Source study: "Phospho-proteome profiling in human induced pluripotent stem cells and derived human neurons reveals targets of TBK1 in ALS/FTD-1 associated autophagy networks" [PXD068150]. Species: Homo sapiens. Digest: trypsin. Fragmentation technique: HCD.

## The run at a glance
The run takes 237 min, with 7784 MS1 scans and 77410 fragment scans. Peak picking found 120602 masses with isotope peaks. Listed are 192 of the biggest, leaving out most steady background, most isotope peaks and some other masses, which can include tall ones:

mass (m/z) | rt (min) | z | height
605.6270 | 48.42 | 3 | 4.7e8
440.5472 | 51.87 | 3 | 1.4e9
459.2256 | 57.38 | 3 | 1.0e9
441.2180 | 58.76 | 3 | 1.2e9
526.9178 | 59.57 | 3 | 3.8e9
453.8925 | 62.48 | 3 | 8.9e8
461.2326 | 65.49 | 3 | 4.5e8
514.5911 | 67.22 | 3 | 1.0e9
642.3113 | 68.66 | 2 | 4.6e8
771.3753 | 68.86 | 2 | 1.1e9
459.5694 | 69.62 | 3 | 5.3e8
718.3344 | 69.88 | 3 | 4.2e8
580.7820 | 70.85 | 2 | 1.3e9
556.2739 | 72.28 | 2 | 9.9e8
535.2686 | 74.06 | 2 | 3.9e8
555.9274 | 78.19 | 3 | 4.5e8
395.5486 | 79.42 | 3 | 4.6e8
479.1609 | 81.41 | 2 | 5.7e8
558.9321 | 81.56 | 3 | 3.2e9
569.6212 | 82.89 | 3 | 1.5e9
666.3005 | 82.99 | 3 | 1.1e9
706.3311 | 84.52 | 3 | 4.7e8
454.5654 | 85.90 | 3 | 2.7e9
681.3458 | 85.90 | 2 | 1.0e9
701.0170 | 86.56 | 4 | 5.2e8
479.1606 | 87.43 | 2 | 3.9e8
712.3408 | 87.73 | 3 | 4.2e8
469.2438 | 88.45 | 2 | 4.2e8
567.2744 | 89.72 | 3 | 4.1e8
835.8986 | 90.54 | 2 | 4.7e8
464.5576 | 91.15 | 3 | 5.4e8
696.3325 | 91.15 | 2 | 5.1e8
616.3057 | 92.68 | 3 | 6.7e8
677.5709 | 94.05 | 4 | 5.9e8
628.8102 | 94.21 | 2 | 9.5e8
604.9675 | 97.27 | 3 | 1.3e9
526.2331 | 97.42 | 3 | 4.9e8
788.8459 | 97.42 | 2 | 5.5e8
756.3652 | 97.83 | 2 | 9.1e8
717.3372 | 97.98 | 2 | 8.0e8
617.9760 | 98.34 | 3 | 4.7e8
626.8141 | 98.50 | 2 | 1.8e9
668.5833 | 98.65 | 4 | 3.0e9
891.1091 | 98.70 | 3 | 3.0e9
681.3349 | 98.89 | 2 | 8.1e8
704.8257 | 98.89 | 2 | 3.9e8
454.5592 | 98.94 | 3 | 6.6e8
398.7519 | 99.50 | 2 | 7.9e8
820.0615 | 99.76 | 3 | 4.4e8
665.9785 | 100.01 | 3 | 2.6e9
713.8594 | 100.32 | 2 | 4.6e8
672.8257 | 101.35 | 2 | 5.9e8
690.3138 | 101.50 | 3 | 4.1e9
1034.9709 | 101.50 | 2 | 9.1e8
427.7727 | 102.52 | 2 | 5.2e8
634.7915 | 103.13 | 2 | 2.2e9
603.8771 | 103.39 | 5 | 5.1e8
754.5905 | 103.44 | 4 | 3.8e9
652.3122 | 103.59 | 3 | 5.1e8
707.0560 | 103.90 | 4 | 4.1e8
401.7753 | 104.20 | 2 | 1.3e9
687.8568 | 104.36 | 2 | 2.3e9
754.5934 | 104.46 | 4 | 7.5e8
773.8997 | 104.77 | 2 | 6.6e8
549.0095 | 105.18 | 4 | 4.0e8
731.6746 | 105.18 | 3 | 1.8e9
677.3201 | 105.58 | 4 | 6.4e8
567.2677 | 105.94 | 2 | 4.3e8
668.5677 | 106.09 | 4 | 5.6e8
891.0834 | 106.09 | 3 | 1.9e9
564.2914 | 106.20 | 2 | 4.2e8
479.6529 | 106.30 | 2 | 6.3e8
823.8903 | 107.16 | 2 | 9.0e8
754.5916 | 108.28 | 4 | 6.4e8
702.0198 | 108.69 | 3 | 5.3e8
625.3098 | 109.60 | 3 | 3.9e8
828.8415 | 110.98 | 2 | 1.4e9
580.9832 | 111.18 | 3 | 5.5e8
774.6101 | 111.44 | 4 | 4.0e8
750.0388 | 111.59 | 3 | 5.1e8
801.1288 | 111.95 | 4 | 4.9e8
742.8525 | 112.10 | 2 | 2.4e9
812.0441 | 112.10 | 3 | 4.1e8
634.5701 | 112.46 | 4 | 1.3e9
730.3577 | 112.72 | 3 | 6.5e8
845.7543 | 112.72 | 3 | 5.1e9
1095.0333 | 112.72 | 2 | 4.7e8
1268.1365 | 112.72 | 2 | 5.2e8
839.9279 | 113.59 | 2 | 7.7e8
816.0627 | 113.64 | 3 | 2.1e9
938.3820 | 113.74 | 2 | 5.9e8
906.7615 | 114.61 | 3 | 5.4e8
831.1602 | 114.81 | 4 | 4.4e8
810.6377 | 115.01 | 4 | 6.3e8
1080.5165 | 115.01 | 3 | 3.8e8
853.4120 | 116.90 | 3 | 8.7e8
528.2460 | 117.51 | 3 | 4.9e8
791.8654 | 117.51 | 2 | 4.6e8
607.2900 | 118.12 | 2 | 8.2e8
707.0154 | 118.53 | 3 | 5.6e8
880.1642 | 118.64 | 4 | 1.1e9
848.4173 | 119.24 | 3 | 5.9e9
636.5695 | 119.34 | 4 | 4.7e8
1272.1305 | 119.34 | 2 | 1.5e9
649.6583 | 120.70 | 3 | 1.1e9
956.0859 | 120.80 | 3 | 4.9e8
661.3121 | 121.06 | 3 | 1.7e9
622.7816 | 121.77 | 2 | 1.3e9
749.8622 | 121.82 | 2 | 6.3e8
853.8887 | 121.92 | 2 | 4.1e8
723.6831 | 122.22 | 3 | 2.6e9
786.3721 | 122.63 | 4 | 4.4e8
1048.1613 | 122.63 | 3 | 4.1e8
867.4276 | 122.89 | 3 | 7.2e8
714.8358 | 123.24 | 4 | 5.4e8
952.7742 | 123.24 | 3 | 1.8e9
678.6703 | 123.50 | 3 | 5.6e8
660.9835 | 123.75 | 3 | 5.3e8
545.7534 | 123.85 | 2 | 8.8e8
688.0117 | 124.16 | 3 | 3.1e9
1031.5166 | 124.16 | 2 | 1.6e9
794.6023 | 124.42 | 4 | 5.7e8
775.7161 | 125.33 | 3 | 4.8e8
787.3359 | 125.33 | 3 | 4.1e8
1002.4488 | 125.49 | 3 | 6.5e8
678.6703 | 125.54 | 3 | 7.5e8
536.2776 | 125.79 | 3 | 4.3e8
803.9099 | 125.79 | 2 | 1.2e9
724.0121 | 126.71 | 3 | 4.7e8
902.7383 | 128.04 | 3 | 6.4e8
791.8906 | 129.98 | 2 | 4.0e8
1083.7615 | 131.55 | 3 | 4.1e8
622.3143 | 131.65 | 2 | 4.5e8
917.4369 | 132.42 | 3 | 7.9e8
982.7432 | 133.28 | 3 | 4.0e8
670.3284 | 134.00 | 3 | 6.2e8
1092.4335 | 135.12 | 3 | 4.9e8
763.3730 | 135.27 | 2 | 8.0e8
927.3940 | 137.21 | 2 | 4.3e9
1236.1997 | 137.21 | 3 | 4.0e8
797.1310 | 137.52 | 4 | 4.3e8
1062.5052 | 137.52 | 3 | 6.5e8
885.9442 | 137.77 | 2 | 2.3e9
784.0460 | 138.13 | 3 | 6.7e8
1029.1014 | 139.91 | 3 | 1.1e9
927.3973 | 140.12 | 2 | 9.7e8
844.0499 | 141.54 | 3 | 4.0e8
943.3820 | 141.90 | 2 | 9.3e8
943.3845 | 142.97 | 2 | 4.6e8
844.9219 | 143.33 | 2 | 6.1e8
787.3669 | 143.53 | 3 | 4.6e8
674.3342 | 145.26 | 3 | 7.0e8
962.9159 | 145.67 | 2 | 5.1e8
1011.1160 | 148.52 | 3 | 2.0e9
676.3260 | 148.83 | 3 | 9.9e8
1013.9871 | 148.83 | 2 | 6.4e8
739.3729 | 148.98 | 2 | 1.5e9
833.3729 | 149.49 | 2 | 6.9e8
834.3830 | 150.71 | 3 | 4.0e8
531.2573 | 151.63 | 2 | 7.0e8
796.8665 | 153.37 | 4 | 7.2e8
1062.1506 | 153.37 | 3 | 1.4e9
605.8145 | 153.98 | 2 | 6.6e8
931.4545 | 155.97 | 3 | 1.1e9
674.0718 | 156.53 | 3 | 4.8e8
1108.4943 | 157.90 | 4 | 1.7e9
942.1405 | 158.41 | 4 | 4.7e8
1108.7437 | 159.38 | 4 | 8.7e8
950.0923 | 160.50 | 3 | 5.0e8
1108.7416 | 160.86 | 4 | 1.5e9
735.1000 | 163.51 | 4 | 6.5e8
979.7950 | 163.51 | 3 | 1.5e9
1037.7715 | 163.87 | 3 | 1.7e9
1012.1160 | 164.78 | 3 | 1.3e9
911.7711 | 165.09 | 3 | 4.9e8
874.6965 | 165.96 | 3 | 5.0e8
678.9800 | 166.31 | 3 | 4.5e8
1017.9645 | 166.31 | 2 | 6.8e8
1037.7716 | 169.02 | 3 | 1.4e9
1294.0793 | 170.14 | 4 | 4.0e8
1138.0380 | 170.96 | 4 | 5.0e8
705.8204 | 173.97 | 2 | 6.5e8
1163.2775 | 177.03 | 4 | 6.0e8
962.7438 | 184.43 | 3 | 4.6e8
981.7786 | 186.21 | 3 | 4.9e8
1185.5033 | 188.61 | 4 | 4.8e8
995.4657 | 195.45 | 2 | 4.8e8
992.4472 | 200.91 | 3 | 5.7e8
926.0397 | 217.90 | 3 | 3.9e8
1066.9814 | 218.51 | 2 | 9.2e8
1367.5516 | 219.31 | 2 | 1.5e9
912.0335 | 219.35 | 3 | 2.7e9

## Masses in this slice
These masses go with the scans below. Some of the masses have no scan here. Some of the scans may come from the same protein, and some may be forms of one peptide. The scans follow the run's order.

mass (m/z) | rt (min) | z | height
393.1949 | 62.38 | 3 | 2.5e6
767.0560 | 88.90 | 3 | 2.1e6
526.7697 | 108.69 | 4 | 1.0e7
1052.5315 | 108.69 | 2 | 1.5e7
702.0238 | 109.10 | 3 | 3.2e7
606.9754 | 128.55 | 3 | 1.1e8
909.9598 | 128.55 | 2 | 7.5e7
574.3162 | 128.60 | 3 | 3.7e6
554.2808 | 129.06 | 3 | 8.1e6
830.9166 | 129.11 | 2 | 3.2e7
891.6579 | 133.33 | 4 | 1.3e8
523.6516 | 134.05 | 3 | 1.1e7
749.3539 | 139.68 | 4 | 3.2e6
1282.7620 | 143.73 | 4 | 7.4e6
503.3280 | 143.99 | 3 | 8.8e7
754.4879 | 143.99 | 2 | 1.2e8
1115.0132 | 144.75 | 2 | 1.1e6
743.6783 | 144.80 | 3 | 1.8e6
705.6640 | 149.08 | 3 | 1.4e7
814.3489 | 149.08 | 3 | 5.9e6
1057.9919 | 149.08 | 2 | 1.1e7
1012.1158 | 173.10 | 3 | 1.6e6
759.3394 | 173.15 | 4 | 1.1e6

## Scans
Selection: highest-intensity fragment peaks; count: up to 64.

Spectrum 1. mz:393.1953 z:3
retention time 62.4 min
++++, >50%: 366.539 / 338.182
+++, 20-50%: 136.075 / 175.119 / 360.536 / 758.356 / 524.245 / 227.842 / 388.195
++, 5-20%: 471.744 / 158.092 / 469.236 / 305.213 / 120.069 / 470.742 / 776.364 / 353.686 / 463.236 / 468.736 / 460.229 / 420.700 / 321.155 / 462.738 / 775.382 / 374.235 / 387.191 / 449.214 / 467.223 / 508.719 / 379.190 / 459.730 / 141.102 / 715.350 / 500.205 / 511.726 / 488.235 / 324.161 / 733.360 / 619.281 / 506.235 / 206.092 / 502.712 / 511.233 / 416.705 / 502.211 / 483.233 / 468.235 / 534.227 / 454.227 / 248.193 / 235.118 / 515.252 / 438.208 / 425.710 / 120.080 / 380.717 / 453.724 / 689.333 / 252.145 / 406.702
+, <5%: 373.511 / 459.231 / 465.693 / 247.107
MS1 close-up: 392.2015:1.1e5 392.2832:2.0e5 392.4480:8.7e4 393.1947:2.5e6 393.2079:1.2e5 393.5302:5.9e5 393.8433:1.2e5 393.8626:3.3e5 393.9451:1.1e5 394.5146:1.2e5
Fragment ions: nothing assigned
Sequences that fit: not identified

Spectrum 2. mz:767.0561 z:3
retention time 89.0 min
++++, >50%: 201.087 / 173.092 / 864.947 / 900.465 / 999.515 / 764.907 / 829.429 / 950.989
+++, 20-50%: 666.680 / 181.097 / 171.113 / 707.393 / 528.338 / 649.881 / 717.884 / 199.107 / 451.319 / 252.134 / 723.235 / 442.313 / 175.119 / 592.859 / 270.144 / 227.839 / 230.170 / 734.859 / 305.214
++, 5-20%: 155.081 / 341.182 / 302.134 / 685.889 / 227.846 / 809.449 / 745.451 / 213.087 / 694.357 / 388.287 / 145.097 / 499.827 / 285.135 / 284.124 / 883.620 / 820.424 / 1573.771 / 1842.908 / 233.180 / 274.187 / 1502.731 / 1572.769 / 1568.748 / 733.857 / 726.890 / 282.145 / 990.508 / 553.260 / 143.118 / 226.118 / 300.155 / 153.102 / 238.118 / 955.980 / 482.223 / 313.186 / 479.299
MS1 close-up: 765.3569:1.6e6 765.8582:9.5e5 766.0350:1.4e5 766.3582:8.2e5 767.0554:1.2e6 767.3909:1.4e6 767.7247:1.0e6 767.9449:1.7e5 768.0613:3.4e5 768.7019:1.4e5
Fragment ions:
internal TP-28	171.11
a2	173.09
internal TP-18	181.10
internal TP	199.11
b2	201.09
internal PTA-18	252.13
internal PTA	270.14
internal TPT-18	282.15
b3-18	284.12
internal TPT	300.16
b3	302.13
intact tag	305.21
internal PTAA	341.18
y2^2	442.31
y1	451.32
b5-18	482.22
y3^2	499.83
y4^2	528.34
b6-18	553.26
y5^2	592.86
y6^2	649.88
y13^3	666.68
y7^2	707.39
y8^2	764.91
y9-18^2	820.42
y9^2	829.43
y10^2	864.95
y2	883.62
y11^2	900.47
y12^2	950.99
y13-18^2	990.51
y13^2	999.52
Sequences that fit: {"AETPTAAEDDNEGDK[TMTpro]K[TMTpro]": "very high"}

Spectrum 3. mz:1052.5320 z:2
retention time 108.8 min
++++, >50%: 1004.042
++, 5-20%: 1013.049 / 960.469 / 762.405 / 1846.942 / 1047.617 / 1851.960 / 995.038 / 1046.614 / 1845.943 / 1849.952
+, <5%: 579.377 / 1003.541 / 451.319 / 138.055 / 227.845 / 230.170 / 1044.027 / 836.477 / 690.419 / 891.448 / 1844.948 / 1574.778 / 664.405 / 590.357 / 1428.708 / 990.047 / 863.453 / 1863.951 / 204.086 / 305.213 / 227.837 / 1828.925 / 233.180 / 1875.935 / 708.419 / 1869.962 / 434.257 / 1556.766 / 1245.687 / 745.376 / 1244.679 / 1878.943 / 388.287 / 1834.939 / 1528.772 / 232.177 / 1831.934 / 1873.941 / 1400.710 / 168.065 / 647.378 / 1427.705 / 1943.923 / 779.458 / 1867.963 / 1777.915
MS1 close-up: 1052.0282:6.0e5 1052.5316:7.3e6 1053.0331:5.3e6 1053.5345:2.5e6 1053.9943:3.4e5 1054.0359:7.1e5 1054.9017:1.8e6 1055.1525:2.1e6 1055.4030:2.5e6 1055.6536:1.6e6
Fragment ions:
intact tag	305.21
b1	434.26
y1	451.32
y3	579.38
b2	590.36
b3	647.38
y4	708.42
b4-17	745.38
b4	762.41
y5	779.46
y6	836.48
a5	863.45
b5	891.45
b6-98	960.47
parent-98^2	1003.54
y8	1046.61
y8+i	1047.62
y10-98	1244.68
y10-98+i	1245.69
b11-98	1427.71
Sequences that fit: {"[TMTpro]-ERGDES[Phospho]PLGAEGAK[TMTpro]": "very high"}

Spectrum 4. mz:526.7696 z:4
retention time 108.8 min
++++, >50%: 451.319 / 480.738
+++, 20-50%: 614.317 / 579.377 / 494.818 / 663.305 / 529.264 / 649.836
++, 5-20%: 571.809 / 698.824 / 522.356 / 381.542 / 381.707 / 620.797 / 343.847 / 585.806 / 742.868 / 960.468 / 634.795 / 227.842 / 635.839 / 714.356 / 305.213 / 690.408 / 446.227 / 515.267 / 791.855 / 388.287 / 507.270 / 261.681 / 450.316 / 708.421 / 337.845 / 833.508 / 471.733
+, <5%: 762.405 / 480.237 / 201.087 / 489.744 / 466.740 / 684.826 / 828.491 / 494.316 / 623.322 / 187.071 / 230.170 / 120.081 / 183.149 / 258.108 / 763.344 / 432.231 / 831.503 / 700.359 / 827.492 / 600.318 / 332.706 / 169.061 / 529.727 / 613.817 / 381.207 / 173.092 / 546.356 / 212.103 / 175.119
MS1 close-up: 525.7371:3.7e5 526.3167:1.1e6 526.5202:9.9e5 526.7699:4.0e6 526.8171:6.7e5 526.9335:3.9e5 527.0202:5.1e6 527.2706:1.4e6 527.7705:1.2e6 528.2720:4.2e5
The same neutral mass as scan 3, in a different charge state and at about the same time. The peaks in common include that scan's b4, y1, y3 and y4.
Fragment ions:
internal EG-18	169.06
internal AE-28	173.09
internal EG	187.07
internal AE	201.09
internal GAE	258.11
y2^2	261.68
intact tag	305.21
b4^2	381.71
b5^2	446.23
y1	451.32
b6-98^2	480.74
y2	522.36
b7-98^2	529.26
b6^2	529.73
y3	579.38
b8-98^2	585.81
b9-98^2	614.32
b8^2	634.80
b10-98^2	649.84
b9^2	663.31
y4-18	690.41
b10^2	698.82
y4	708.42
b11-98^2	714.36
b12-98^2	742.87
b4	762.41
b11^2	763.34
b12^2	791.86
b6-98	960.47
Sequences that fit: {"[TMTpro]-ERGDES[Phospho]PLGAEGAK[TMTpro]": "very high"}

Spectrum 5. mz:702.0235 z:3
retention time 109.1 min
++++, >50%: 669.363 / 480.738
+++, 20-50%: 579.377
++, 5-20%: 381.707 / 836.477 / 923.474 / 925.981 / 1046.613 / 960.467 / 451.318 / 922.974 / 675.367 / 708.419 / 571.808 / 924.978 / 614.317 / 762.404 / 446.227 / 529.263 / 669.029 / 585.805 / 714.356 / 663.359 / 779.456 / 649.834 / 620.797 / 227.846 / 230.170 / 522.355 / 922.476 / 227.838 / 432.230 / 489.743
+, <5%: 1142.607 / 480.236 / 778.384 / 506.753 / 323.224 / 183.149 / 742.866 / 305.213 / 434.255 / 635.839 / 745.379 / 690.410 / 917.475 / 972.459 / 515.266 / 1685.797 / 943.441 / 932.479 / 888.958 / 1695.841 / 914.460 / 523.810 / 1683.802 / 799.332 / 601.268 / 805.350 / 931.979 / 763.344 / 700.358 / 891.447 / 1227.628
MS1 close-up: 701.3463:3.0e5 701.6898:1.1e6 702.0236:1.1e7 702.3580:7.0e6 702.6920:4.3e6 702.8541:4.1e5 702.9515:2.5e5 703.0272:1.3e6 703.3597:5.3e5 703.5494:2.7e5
Same neutral mass as scan 4, at another charge and at about the same time. Recurring here: scan 4's b4, b4^2, b5^2, b11^2, y1, y2, y3 and y4.
Fragment ions:
intact tag	305.21
b4^2	381.71
b1	434.26
b5^2	446.23
y1	451.32
b6-98^2	480.74
y2	522.36
y8^2	523.81
b7-98^2	529.26
y3	579.38
b8-98^2	585.81
b9-98^2	614.32
b10-98^2	649.83
parent-98^3	669.36
y4-18	690.41
y4	708.42
b11-98^2	714.36
b12-98^2	742.87
b4-17	745.38
b4	762.40
b11^2	763.34
b13-98^2	778.38
y5	779.46
y6	836.48
b5	891.45
b6-98	960.47
y8	1046.61
b9-98	1227.63
Sequences that fit: {"[TMTpro]-ERGDES[Phospho]PLGAEGAK[TMTpro]": "very high"}

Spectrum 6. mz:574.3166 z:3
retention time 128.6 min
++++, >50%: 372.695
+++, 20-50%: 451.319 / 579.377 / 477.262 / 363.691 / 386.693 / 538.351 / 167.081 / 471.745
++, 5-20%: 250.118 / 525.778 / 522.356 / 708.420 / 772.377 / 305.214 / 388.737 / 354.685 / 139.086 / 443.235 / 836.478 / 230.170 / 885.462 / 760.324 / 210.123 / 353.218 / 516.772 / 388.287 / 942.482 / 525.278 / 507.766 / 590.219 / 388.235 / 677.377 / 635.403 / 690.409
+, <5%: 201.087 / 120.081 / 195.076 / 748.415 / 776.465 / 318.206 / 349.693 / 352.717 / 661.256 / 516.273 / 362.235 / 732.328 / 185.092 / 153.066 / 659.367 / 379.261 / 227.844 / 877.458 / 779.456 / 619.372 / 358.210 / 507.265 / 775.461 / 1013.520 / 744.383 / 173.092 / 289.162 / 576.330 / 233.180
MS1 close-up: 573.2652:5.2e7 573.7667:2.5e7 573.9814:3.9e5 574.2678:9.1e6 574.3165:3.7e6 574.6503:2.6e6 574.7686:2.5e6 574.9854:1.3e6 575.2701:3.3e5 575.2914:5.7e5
Relative to scan 5, the neutral mass is about 383.12 Da lighter. Recurring here: that scan's y1, y2, y3, y4, y5 and y6.
Fragment ions:
intact tag	305.21
b1	362.24
y1	451.32
b2	477.26
y2	522.36
y3	579.38
y4-18	690.41
y4	708.42
a5	744.38
b5	772.38
y5	779.46
y6	836.48
b6	885.46
b7	942.48
b8	1013.52
Sequences that fit: {"[TMTpro]-GDES[Dehydrated]PLGAEGAK[TMTpro]": "high"}

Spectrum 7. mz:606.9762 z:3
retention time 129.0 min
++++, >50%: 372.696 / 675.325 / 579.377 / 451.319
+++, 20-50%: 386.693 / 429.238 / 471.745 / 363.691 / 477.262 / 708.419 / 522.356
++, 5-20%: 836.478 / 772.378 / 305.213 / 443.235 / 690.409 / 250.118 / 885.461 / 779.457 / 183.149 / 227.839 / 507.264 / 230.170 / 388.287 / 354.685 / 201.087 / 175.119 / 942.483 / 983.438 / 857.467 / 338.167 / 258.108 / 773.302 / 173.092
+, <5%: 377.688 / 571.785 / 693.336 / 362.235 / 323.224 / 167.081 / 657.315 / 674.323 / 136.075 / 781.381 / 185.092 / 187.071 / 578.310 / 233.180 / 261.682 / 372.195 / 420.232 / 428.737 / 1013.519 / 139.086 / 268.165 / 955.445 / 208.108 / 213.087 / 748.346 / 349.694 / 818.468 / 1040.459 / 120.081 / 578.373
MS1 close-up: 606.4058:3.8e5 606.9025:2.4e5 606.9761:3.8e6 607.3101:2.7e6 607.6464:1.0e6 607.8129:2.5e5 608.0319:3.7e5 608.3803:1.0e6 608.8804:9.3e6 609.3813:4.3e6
Compared with scan 5, this peptide measures about 285.14 Da lighter. Recurring here: scan 5's y1, y2, y3, y4, y5 and y6. Shifted by that mass: scan 5's b4 to 477.26 (b2 here).
Fragment ions:
internal AE-28	173.09
internal EG	187.07
internal AE	201.09
internal GAE	258.11
y2^2	261.68
internal PLG	268.17
intact tag	305.21
b1	362.24
y1	451.32
b2	477.26
y2	522.36
a3	578.31
y3	579.38
b4-98	675.33
y4-18	690.41
y4	708.42
b5-98	772.38
b4	773.30
y5	779.46
y6-18	818.47
y6	836.48
b6-98	885.46
b7-98	942.48
a6	955.45
b6	983.44
b8-98	1013.52
b7	1040.46
Sequences that fit: {"[TMTpro]-GDES[Phospho]PLGAEGAK[TMTpro]": "very high"}

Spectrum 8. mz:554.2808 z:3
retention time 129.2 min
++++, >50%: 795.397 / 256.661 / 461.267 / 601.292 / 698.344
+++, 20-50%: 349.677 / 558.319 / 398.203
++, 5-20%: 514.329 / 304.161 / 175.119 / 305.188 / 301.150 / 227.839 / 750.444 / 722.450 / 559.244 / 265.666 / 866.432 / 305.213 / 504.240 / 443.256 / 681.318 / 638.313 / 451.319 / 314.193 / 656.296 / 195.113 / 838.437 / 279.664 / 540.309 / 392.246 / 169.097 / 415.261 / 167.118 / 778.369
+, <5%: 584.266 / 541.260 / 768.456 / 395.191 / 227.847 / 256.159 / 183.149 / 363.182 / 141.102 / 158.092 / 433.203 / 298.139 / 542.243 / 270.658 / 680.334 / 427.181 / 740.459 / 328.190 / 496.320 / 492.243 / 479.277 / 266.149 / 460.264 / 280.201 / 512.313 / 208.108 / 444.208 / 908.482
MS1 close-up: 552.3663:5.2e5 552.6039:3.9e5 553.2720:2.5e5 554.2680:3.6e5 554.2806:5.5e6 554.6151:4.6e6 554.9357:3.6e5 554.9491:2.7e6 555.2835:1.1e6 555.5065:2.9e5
Fragment ions:
internal PA-28	141.10
y1-17	158.09
internal PP-28	167.12
internal PA	169.10
y1	175.12
internal PP	195.11
internal PPA	266.15
internal PAE	298.14
y5^2	301.15
y2	304.16
intact tag	305.21
y6^2	349.68
b1	392.25
internal PPAE	395.19
y7^2	398.20
internal PAEE	427.18
y3	433.20
b2-98	461.27
internal PPPAE	492.24
y4	504.24
b3-98	558.32
b2	559.24
y5-17	584.27
y5	601.29
b3	656.30
y6-18	680.33
y6-17	681.32
y6	698.34
b5-98	768.46
y7-17	778.37
y7	795.40
a5	838.44
b5	866.43
y8	908.48
Sequences that fit: {"[TMTpro]-SS[Phospho]PPLPPPAEER": "very high"}

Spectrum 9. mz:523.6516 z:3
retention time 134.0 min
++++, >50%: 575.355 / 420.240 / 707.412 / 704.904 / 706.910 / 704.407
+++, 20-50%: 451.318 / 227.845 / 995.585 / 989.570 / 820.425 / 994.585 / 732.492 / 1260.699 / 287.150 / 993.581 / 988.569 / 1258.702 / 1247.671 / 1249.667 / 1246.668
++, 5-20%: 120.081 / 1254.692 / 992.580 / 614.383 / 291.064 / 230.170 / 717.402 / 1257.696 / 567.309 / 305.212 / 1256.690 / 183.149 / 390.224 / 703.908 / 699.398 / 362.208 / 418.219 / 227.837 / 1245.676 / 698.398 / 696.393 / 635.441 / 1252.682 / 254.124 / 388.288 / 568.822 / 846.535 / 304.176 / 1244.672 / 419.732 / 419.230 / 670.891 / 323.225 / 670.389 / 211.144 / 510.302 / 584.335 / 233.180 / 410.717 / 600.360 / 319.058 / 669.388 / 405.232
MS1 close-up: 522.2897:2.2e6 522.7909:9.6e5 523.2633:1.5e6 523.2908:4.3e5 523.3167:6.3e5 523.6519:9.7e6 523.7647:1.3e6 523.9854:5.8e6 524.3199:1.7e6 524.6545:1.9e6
Fragment ions:
immonium F	120.08
intact tag	305.21
b3^2	362.21
b4-17^2	410.72
internal FRN	418.22
b4^2	419.23
b4^2+i	419.73
b1	420.24
y1	451.32
b2	567.31
y7^2	575.36
y3	635.44
y4	732.49
b4-17	820.43
y5	846.54
Sequences that fit: {"[TMTpro]-N[Deamidated]FRNPLAK[TMTpro]": "very high"}

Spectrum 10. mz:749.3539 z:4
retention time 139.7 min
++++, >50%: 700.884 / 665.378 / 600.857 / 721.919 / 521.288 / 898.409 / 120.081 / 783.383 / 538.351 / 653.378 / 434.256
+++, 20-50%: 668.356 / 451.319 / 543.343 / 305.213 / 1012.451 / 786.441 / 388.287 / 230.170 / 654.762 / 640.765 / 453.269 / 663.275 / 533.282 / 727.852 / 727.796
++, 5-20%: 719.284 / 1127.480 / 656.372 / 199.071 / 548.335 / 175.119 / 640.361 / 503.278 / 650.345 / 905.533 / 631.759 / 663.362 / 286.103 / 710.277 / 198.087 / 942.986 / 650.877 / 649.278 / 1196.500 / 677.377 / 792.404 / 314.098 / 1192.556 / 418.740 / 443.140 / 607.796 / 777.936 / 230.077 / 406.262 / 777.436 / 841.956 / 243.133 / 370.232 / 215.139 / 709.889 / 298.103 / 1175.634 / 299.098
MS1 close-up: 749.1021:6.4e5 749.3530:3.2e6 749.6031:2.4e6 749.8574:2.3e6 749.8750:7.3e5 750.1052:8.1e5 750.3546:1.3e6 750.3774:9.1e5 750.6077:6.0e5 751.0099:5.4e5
Fragment ions:
immonium F	120.08
internal EL-28	215.14
internal DN	230.08
internal EL	243.13
intact tag	305.21
a1	406.26
b1	434.26
y1	451.32
b2-98	503.28
y2	538.35
y4^2	543.34
internal DK[TMTpro]	548.34
y5^2	600.86
b3-98	650.35
y3	653.38
y6-18^2	656.37
internal DK[TMTpro]D	663.36
y6^2	665.38
internal EDK[TMTpro]	677.38
y7^2	721.92
y8-18^2	777.44
y8-18^2+i	777.94
y8^2	786.44
internal EDK[TMTpro]D	792.40
y9-18^2	841.96
y11-18^2	942.99
b8-98	1196.50
Sequences that fit: {"[TMTpro]-Q[Deamidated]S[Phospho]FDDNDSEELEDK[TMTpro]DSK[TMTpro]": "high"}

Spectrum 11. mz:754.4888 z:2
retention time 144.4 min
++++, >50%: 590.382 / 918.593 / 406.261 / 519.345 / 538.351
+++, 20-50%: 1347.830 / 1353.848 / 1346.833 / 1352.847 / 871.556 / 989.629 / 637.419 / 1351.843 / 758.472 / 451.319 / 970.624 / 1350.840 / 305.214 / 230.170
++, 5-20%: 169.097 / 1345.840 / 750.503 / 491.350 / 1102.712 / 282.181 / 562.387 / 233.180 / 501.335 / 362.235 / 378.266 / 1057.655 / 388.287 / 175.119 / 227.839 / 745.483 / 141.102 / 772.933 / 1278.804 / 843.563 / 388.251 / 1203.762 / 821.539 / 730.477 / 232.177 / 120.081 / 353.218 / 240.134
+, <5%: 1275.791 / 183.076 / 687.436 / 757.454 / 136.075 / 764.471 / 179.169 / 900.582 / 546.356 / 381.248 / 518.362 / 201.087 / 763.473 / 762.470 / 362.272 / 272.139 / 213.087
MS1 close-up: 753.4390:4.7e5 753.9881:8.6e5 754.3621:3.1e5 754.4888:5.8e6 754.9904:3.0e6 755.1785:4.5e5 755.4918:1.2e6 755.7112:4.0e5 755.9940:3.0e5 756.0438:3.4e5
Fragment ions:
internal AP-28	141.10
internal AP	169.10
internal APA	240.13
internal IAP	282.18
intact tag	305.21
internal IAPA	353.22
a1	378.27
internal PALV	381.25
b1	406.26
y1	451.32
a2	491.35
b2-18	501.34
b2	519.35
y2	538.35
a3	562.39
b3	590.38
y3	637.42
b4	687.44
a5	730.48
parent-18^2	745.48
y4	750.50
b5	758.47
y5	821.54
a6	843.56
b6	871.56
y6-18	900.58
y6	918.59
b7	970.62
y7	989.63
b8	1057.66
y8	1102.71
Sequences that fit: {"[TMTpro]-TIAPALVSK[TMTpro]": "very high"}

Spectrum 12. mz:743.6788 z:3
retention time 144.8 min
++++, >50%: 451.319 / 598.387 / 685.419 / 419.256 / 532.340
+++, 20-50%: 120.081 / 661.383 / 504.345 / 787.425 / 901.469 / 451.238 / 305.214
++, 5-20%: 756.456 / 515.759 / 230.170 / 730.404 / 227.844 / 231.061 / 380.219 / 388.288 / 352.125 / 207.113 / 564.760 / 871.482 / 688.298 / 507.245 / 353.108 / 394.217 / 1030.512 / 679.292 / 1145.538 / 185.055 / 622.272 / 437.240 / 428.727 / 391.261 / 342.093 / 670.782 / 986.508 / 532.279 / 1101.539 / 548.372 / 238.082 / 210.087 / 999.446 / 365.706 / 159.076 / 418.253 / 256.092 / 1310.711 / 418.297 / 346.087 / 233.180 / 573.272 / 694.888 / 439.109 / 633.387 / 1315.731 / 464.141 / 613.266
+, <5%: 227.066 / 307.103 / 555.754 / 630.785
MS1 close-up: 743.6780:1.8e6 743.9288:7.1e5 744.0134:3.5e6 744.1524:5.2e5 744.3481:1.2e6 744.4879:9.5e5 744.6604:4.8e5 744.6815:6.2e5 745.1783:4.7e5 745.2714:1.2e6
Fragment ions:
immonium F	120.08
internal AS	159.08
internal DD	231.06
intact tag	305.21
internal DDD	346.09
a1	391.26
b1	419.26
y1	451.32
a2	504.35
b2	532.34
y2	598.39
a3	633.39
b3	661.38
y3	685.42
b4-98	730.40
y4	756.46
b5-98	787.43
y5	871.48
b6-98	901.47
y6	986.51
b6	999.45
b7-98	1030.51
y7	1101.54
b8-98	1145.54
Sequences that fit: {"[TMTpro]-NIES[Phospho]GNEDDDASFK[TMTpro]": "very high"}

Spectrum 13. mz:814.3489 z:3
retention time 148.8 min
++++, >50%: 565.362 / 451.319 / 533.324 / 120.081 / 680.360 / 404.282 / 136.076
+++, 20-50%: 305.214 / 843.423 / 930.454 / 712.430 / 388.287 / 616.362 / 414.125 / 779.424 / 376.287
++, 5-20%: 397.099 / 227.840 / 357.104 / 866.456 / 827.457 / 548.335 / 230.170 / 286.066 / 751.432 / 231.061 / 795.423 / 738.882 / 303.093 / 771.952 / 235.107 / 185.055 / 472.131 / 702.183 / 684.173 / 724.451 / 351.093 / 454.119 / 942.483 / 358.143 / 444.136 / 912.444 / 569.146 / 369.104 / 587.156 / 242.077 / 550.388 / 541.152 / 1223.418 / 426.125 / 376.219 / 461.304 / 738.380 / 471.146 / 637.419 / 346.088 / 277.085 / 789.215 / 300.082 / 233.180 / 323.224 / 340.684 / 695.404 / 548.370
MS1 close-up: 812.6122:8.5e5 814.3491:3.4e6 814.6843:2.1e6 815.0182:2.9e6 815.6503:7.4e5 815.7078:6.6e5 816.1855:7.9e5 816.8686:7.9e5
Fragment ions:
immonium F	120.08
immonium Y	136.08
internal DD	231.06
internal EM[Oxidation]	277.09
intact tag	305.21
internal DDD	346.09
a1	376.29
b1	404.28
y1	451.32
b2	533.32
y2-17	548.34
y2	565.36
b3-64	616.36
b3	680.36
y3-17	695.40
y3	712.43
b4-64	779.42
y4	827.46
b4	843.42
b5-64	866.46
b5-18	912.44
b5	930.45
y5	942.48
Sequences that fit: {"[TMTpro]-VEM[Oxidation]YSGS[Phospho]DDDDDFNK[TMTpro]": "high"}

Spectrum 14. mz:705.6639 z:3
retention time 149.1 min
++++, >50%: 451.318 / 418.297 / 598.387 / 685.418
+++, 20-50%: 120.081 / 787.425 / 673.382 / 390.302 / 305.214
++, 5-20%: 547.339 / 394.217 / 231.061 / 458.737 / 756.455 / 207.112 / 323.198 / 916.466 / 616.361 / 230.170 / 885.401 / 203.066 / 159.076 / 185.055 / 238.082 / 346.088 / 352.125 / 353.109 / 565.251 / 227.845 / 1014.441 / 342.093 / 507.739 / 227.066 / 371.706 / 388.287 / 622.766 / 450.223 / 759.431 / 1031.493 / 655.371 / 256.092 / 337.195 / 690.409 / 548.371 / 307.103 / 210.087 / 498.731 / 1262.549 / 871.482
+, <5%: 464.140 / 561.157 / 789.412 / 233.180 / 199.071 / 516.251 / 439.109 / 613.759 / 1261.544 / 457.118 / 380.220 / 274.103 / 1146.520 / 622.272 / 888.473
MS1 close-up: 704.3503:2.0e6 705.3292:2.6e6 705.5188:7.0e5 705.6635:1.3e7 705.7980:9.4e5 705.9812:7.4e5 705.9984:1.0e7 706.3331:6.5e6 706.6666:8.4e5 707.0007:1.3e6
Relative to scan 12, this peptide measures about 114.04 Da lighter. Recurring here: that scan's y1, y2, y3, y4 and y5. Shifted by that mass: that scan's b2 to 418.30 (b1 here), b3 to 547.34 (b2 here), b6 to 885.40 (b5 here).
Fragment ions:
immonium F	120.08
internal AS	159.08
internal DD-28	203.07
internal DD	231.06
internal DAS-18	256.09
internal DAS	274.10
intact tag	305.21
internal DDD	346.09
a1	390.30
b1	418.30
y1	451.32
b2	547.34
y2	598.39
b3-98	616.36
b4-98	673.38
y3	685.42
y4	756.46
b5-98	787.43
y5	871.48
b5	885.40
b6-98	916.47
b6	1014.44
b7-98	1031.49
b8-98	1146.52
b9-98	1261.54
b9-98+i	1262.55
Sequences that fit: {"[TMTpro]-IES[Phospho]GNEDDDASFK[TMTpro]": "very high"}

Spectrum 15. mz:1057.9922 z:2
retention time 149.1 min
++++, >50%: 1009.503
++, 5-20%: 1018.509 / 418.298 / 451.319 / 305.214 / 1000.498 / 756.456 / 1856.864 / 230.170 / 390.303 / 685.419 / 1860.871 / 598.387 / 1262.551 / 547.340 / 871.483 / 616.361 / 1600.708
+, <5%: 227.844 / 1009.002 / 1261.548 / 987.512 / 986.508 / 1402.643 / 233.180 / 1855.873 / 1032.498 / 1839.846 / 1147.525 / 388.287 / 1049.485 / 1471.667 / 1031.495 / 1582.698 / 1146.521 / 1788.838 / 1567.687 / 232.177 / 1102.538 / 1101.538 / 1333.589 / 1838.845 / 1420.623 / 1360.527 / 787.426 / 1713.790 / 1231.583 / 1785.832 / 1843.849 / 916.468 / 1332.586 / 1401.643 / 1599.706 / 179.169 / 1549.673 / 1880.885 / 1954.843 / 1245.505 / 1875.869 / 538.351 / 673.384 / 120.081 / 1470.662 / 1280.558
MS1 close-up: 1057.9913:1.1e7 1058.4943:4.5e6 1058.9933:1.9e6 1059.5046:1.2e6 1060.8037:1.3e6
The same neutral mass as scan 14, at another charge and at about the same time. The peaks in common include that scan's b1, b2, y1, y2, y3, y4 and y5.
Fragment ions:
immonium F	120.08
intact tag	305.21
a1	390.30
b1	418.30
y1	451.32
b2	547.34
y2	598.39
b3-98	616.36
b4-98	673.38
y3	685.42
y4	756.46
b5-98	787.43
y5	871.48
b6-98	916.47
y6	986.51
y6+i	987.51
parent-98^2	1009.00
b7-98	1031.50
parent-17^2	1049.49
y7	1101.54
y7+i	1102.54
b8-98	1146.52
b8-98+i	1147.53
b9-98	1261.55
b9-98+i	1262.55
b10-98	1332.59
b10-98+i	1333.59
y10	1401.64
y11-98	1470.66
y12-98	1599.71
Sequences that fit: {"[TMTpro]-IES[Phospho]GNEDDDASFK[TMTpro]": "very high"}

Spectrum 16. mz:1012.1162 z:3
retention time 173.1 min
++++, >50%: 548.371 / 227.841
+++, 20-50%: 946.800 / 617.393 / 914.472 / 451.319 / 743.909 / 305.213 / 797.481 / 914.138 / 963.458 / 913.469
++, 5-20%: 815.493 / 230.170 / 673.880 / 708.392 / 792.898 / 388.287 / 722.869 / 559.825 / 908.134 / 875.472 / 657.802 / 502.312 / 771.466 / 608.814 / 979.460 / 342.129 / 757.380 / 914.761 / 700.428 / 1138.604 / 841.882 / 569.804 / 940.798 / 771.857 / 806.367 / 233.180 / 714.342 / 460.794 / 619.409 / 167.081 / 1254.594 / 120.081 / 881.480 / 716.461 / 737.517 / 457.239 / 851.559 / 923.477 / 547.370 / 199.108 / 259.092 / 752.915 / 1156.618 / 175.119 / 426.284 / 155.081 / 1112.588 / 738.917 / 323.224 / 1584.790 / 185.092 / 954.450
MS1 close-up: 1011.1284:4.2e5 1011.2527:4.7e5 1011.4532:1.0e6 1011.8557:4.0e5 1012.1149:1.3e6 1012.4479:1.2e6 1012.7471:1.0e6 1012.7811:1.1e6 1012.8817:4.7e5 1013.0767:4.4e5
Fragment ions:
intact tag	305.21
internal PED	342.13
b2^2	426.28
y1	451.32
y5^2	457.24
b3-98^2	460.79
y2	548.37
b5-98^2	608.81
y3-98	617.39
b5^2	657.80
b6^2	714.34
b7-98^2	722.87
b1	737.52
b7^2	771.86
b8-98^2	806.37
y5-98	815.49
b9-98^2	841.88
b2	851.56
y5	913.47
parent-98^3	979.46
y8-98	1156.62
y8	1254.59
Sequences that fit: {"[TMTpro]-K[TMTpro]NS[Phospho]T[Phospho]DLDS[Phospho]APEDPTS[Phospho]PK[TMTpro]": "high"}

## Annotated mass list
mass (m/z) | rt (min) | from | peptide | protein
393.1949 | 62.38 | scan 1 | unknown | -
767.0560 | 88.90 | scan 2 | AETPTAAEDDNEGDK[TMTpro]K[TMTpro] | EIF5B
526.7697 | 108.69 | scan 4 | [TMTpro]-ERGDES[Phospho]PLGAEGAK[TMTpro] | PALM3
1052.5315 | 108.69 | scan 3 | [TMTpro]-ERGDES[Phospho]PLGAEGAK[TMTpro] | PALM3
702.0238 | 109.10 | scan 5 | [TMTpro]-ERGDES[Phospho]PLGAEGAK[TMTpro] | PALM3
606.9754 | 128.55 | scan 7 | [TMTpro]-GDES[Phospho]PLGAEGAK[TMTpro] | PALM3
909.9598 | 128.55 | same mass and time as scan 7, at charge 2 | [TMTpro]-GDES[Phospho]PLGAEGAK[TMTpro] | PALM3
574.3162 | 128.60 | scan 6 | [TMTpro]-GDES[Dehydrated]PLGAEGAK[TMTpro] | PALM3
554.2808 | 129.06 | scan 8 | [TMTpro]-SS[Phospho]PPLPPPAEER | CIC
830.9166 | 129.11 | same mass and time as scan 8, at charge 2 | [TMTpro]-SS[Phospho]PPLPPPAEER | CIC
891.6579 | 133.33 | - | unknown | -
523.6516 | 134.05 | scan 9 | [TMTpro]-N[Deamidated]FRNPLAK[TMTpro] | ENO1
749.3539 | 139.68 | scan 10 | [TMTpro]-Q[Deamidated]S[Phospho]FDDNDSEELEDK[TMTpro]DSK[TMTpro] | EIF5B
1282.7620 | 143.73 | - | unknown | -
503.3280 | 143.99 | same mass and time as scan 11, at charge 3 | [TMTpro]-TIAPALVSK[TMTpro] | ENO1
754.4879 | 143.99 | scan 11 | [TMTpro]-TIAPALVSK[TMTpro] | ENO1
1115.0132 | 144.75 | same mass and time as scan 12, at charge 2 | [TMTpro]-NIES[Phospho]GNEDDDASFK[TMTpro] | EIF5B
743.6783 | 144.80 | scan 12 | [TMTpro]-NIES[Phospho]GNEDDDASFK[TMTpro] | EIF5B
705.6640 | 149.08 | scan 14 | [TMTpro]-IES[Phospho]GNEDDDASFK[TMTpro] | EIF5B
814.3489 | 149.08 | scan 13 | [TMTpro]-VEM[Oxidation]YSGS[Phospho]DDDDDFNK[TMTpro] | EIF5B
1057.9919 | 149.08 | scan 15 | [TMTpro]-IES[Phospho]GNEDDDASFK[TMTpro] | EIF5B
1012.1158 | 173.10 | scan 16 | [TMTpro]-K[TMTpro]NS[Phospho]T[Phospho]DLDS[Phospho]APEDPTS[Phospho]PK[TMTpro] | CIC
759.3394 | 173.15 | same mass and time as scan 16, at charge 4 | [TMTpro]-K[TMTpro]NS[Phospho]T[Phospho]DLDS[Phospho]APEDPTS[Phospho]PK[TMTpro] | CIC

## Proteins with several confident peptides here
- Scans 2, 10, 12, 13, 14 and 15: 5 peptides of Eukaryotic translation initiation factor 5B (EIF5B, O60841). These scans cover residues 106-122, 131-145, 211-224 and 299-314 of its 1220 residues.
- Scans 3, 4, 5, 6 and 7: 2 peptides of Paralemmin-3 (PALM3, A6NDB9). These scans cover residues 370-383 of its 673 residues.
- Scans 8 and 16: 2 peptides of Protein capicua homolog (CIC, Q96RK0). These scans cover residues 2154-2165 and 2304-2320 of its 2517 residues.
- Scans 9 and 11: 2 peptides of Alpha-enolase (ENO1, P06733). These scans cover residues 72-80 and 427-434 of its 434 residues.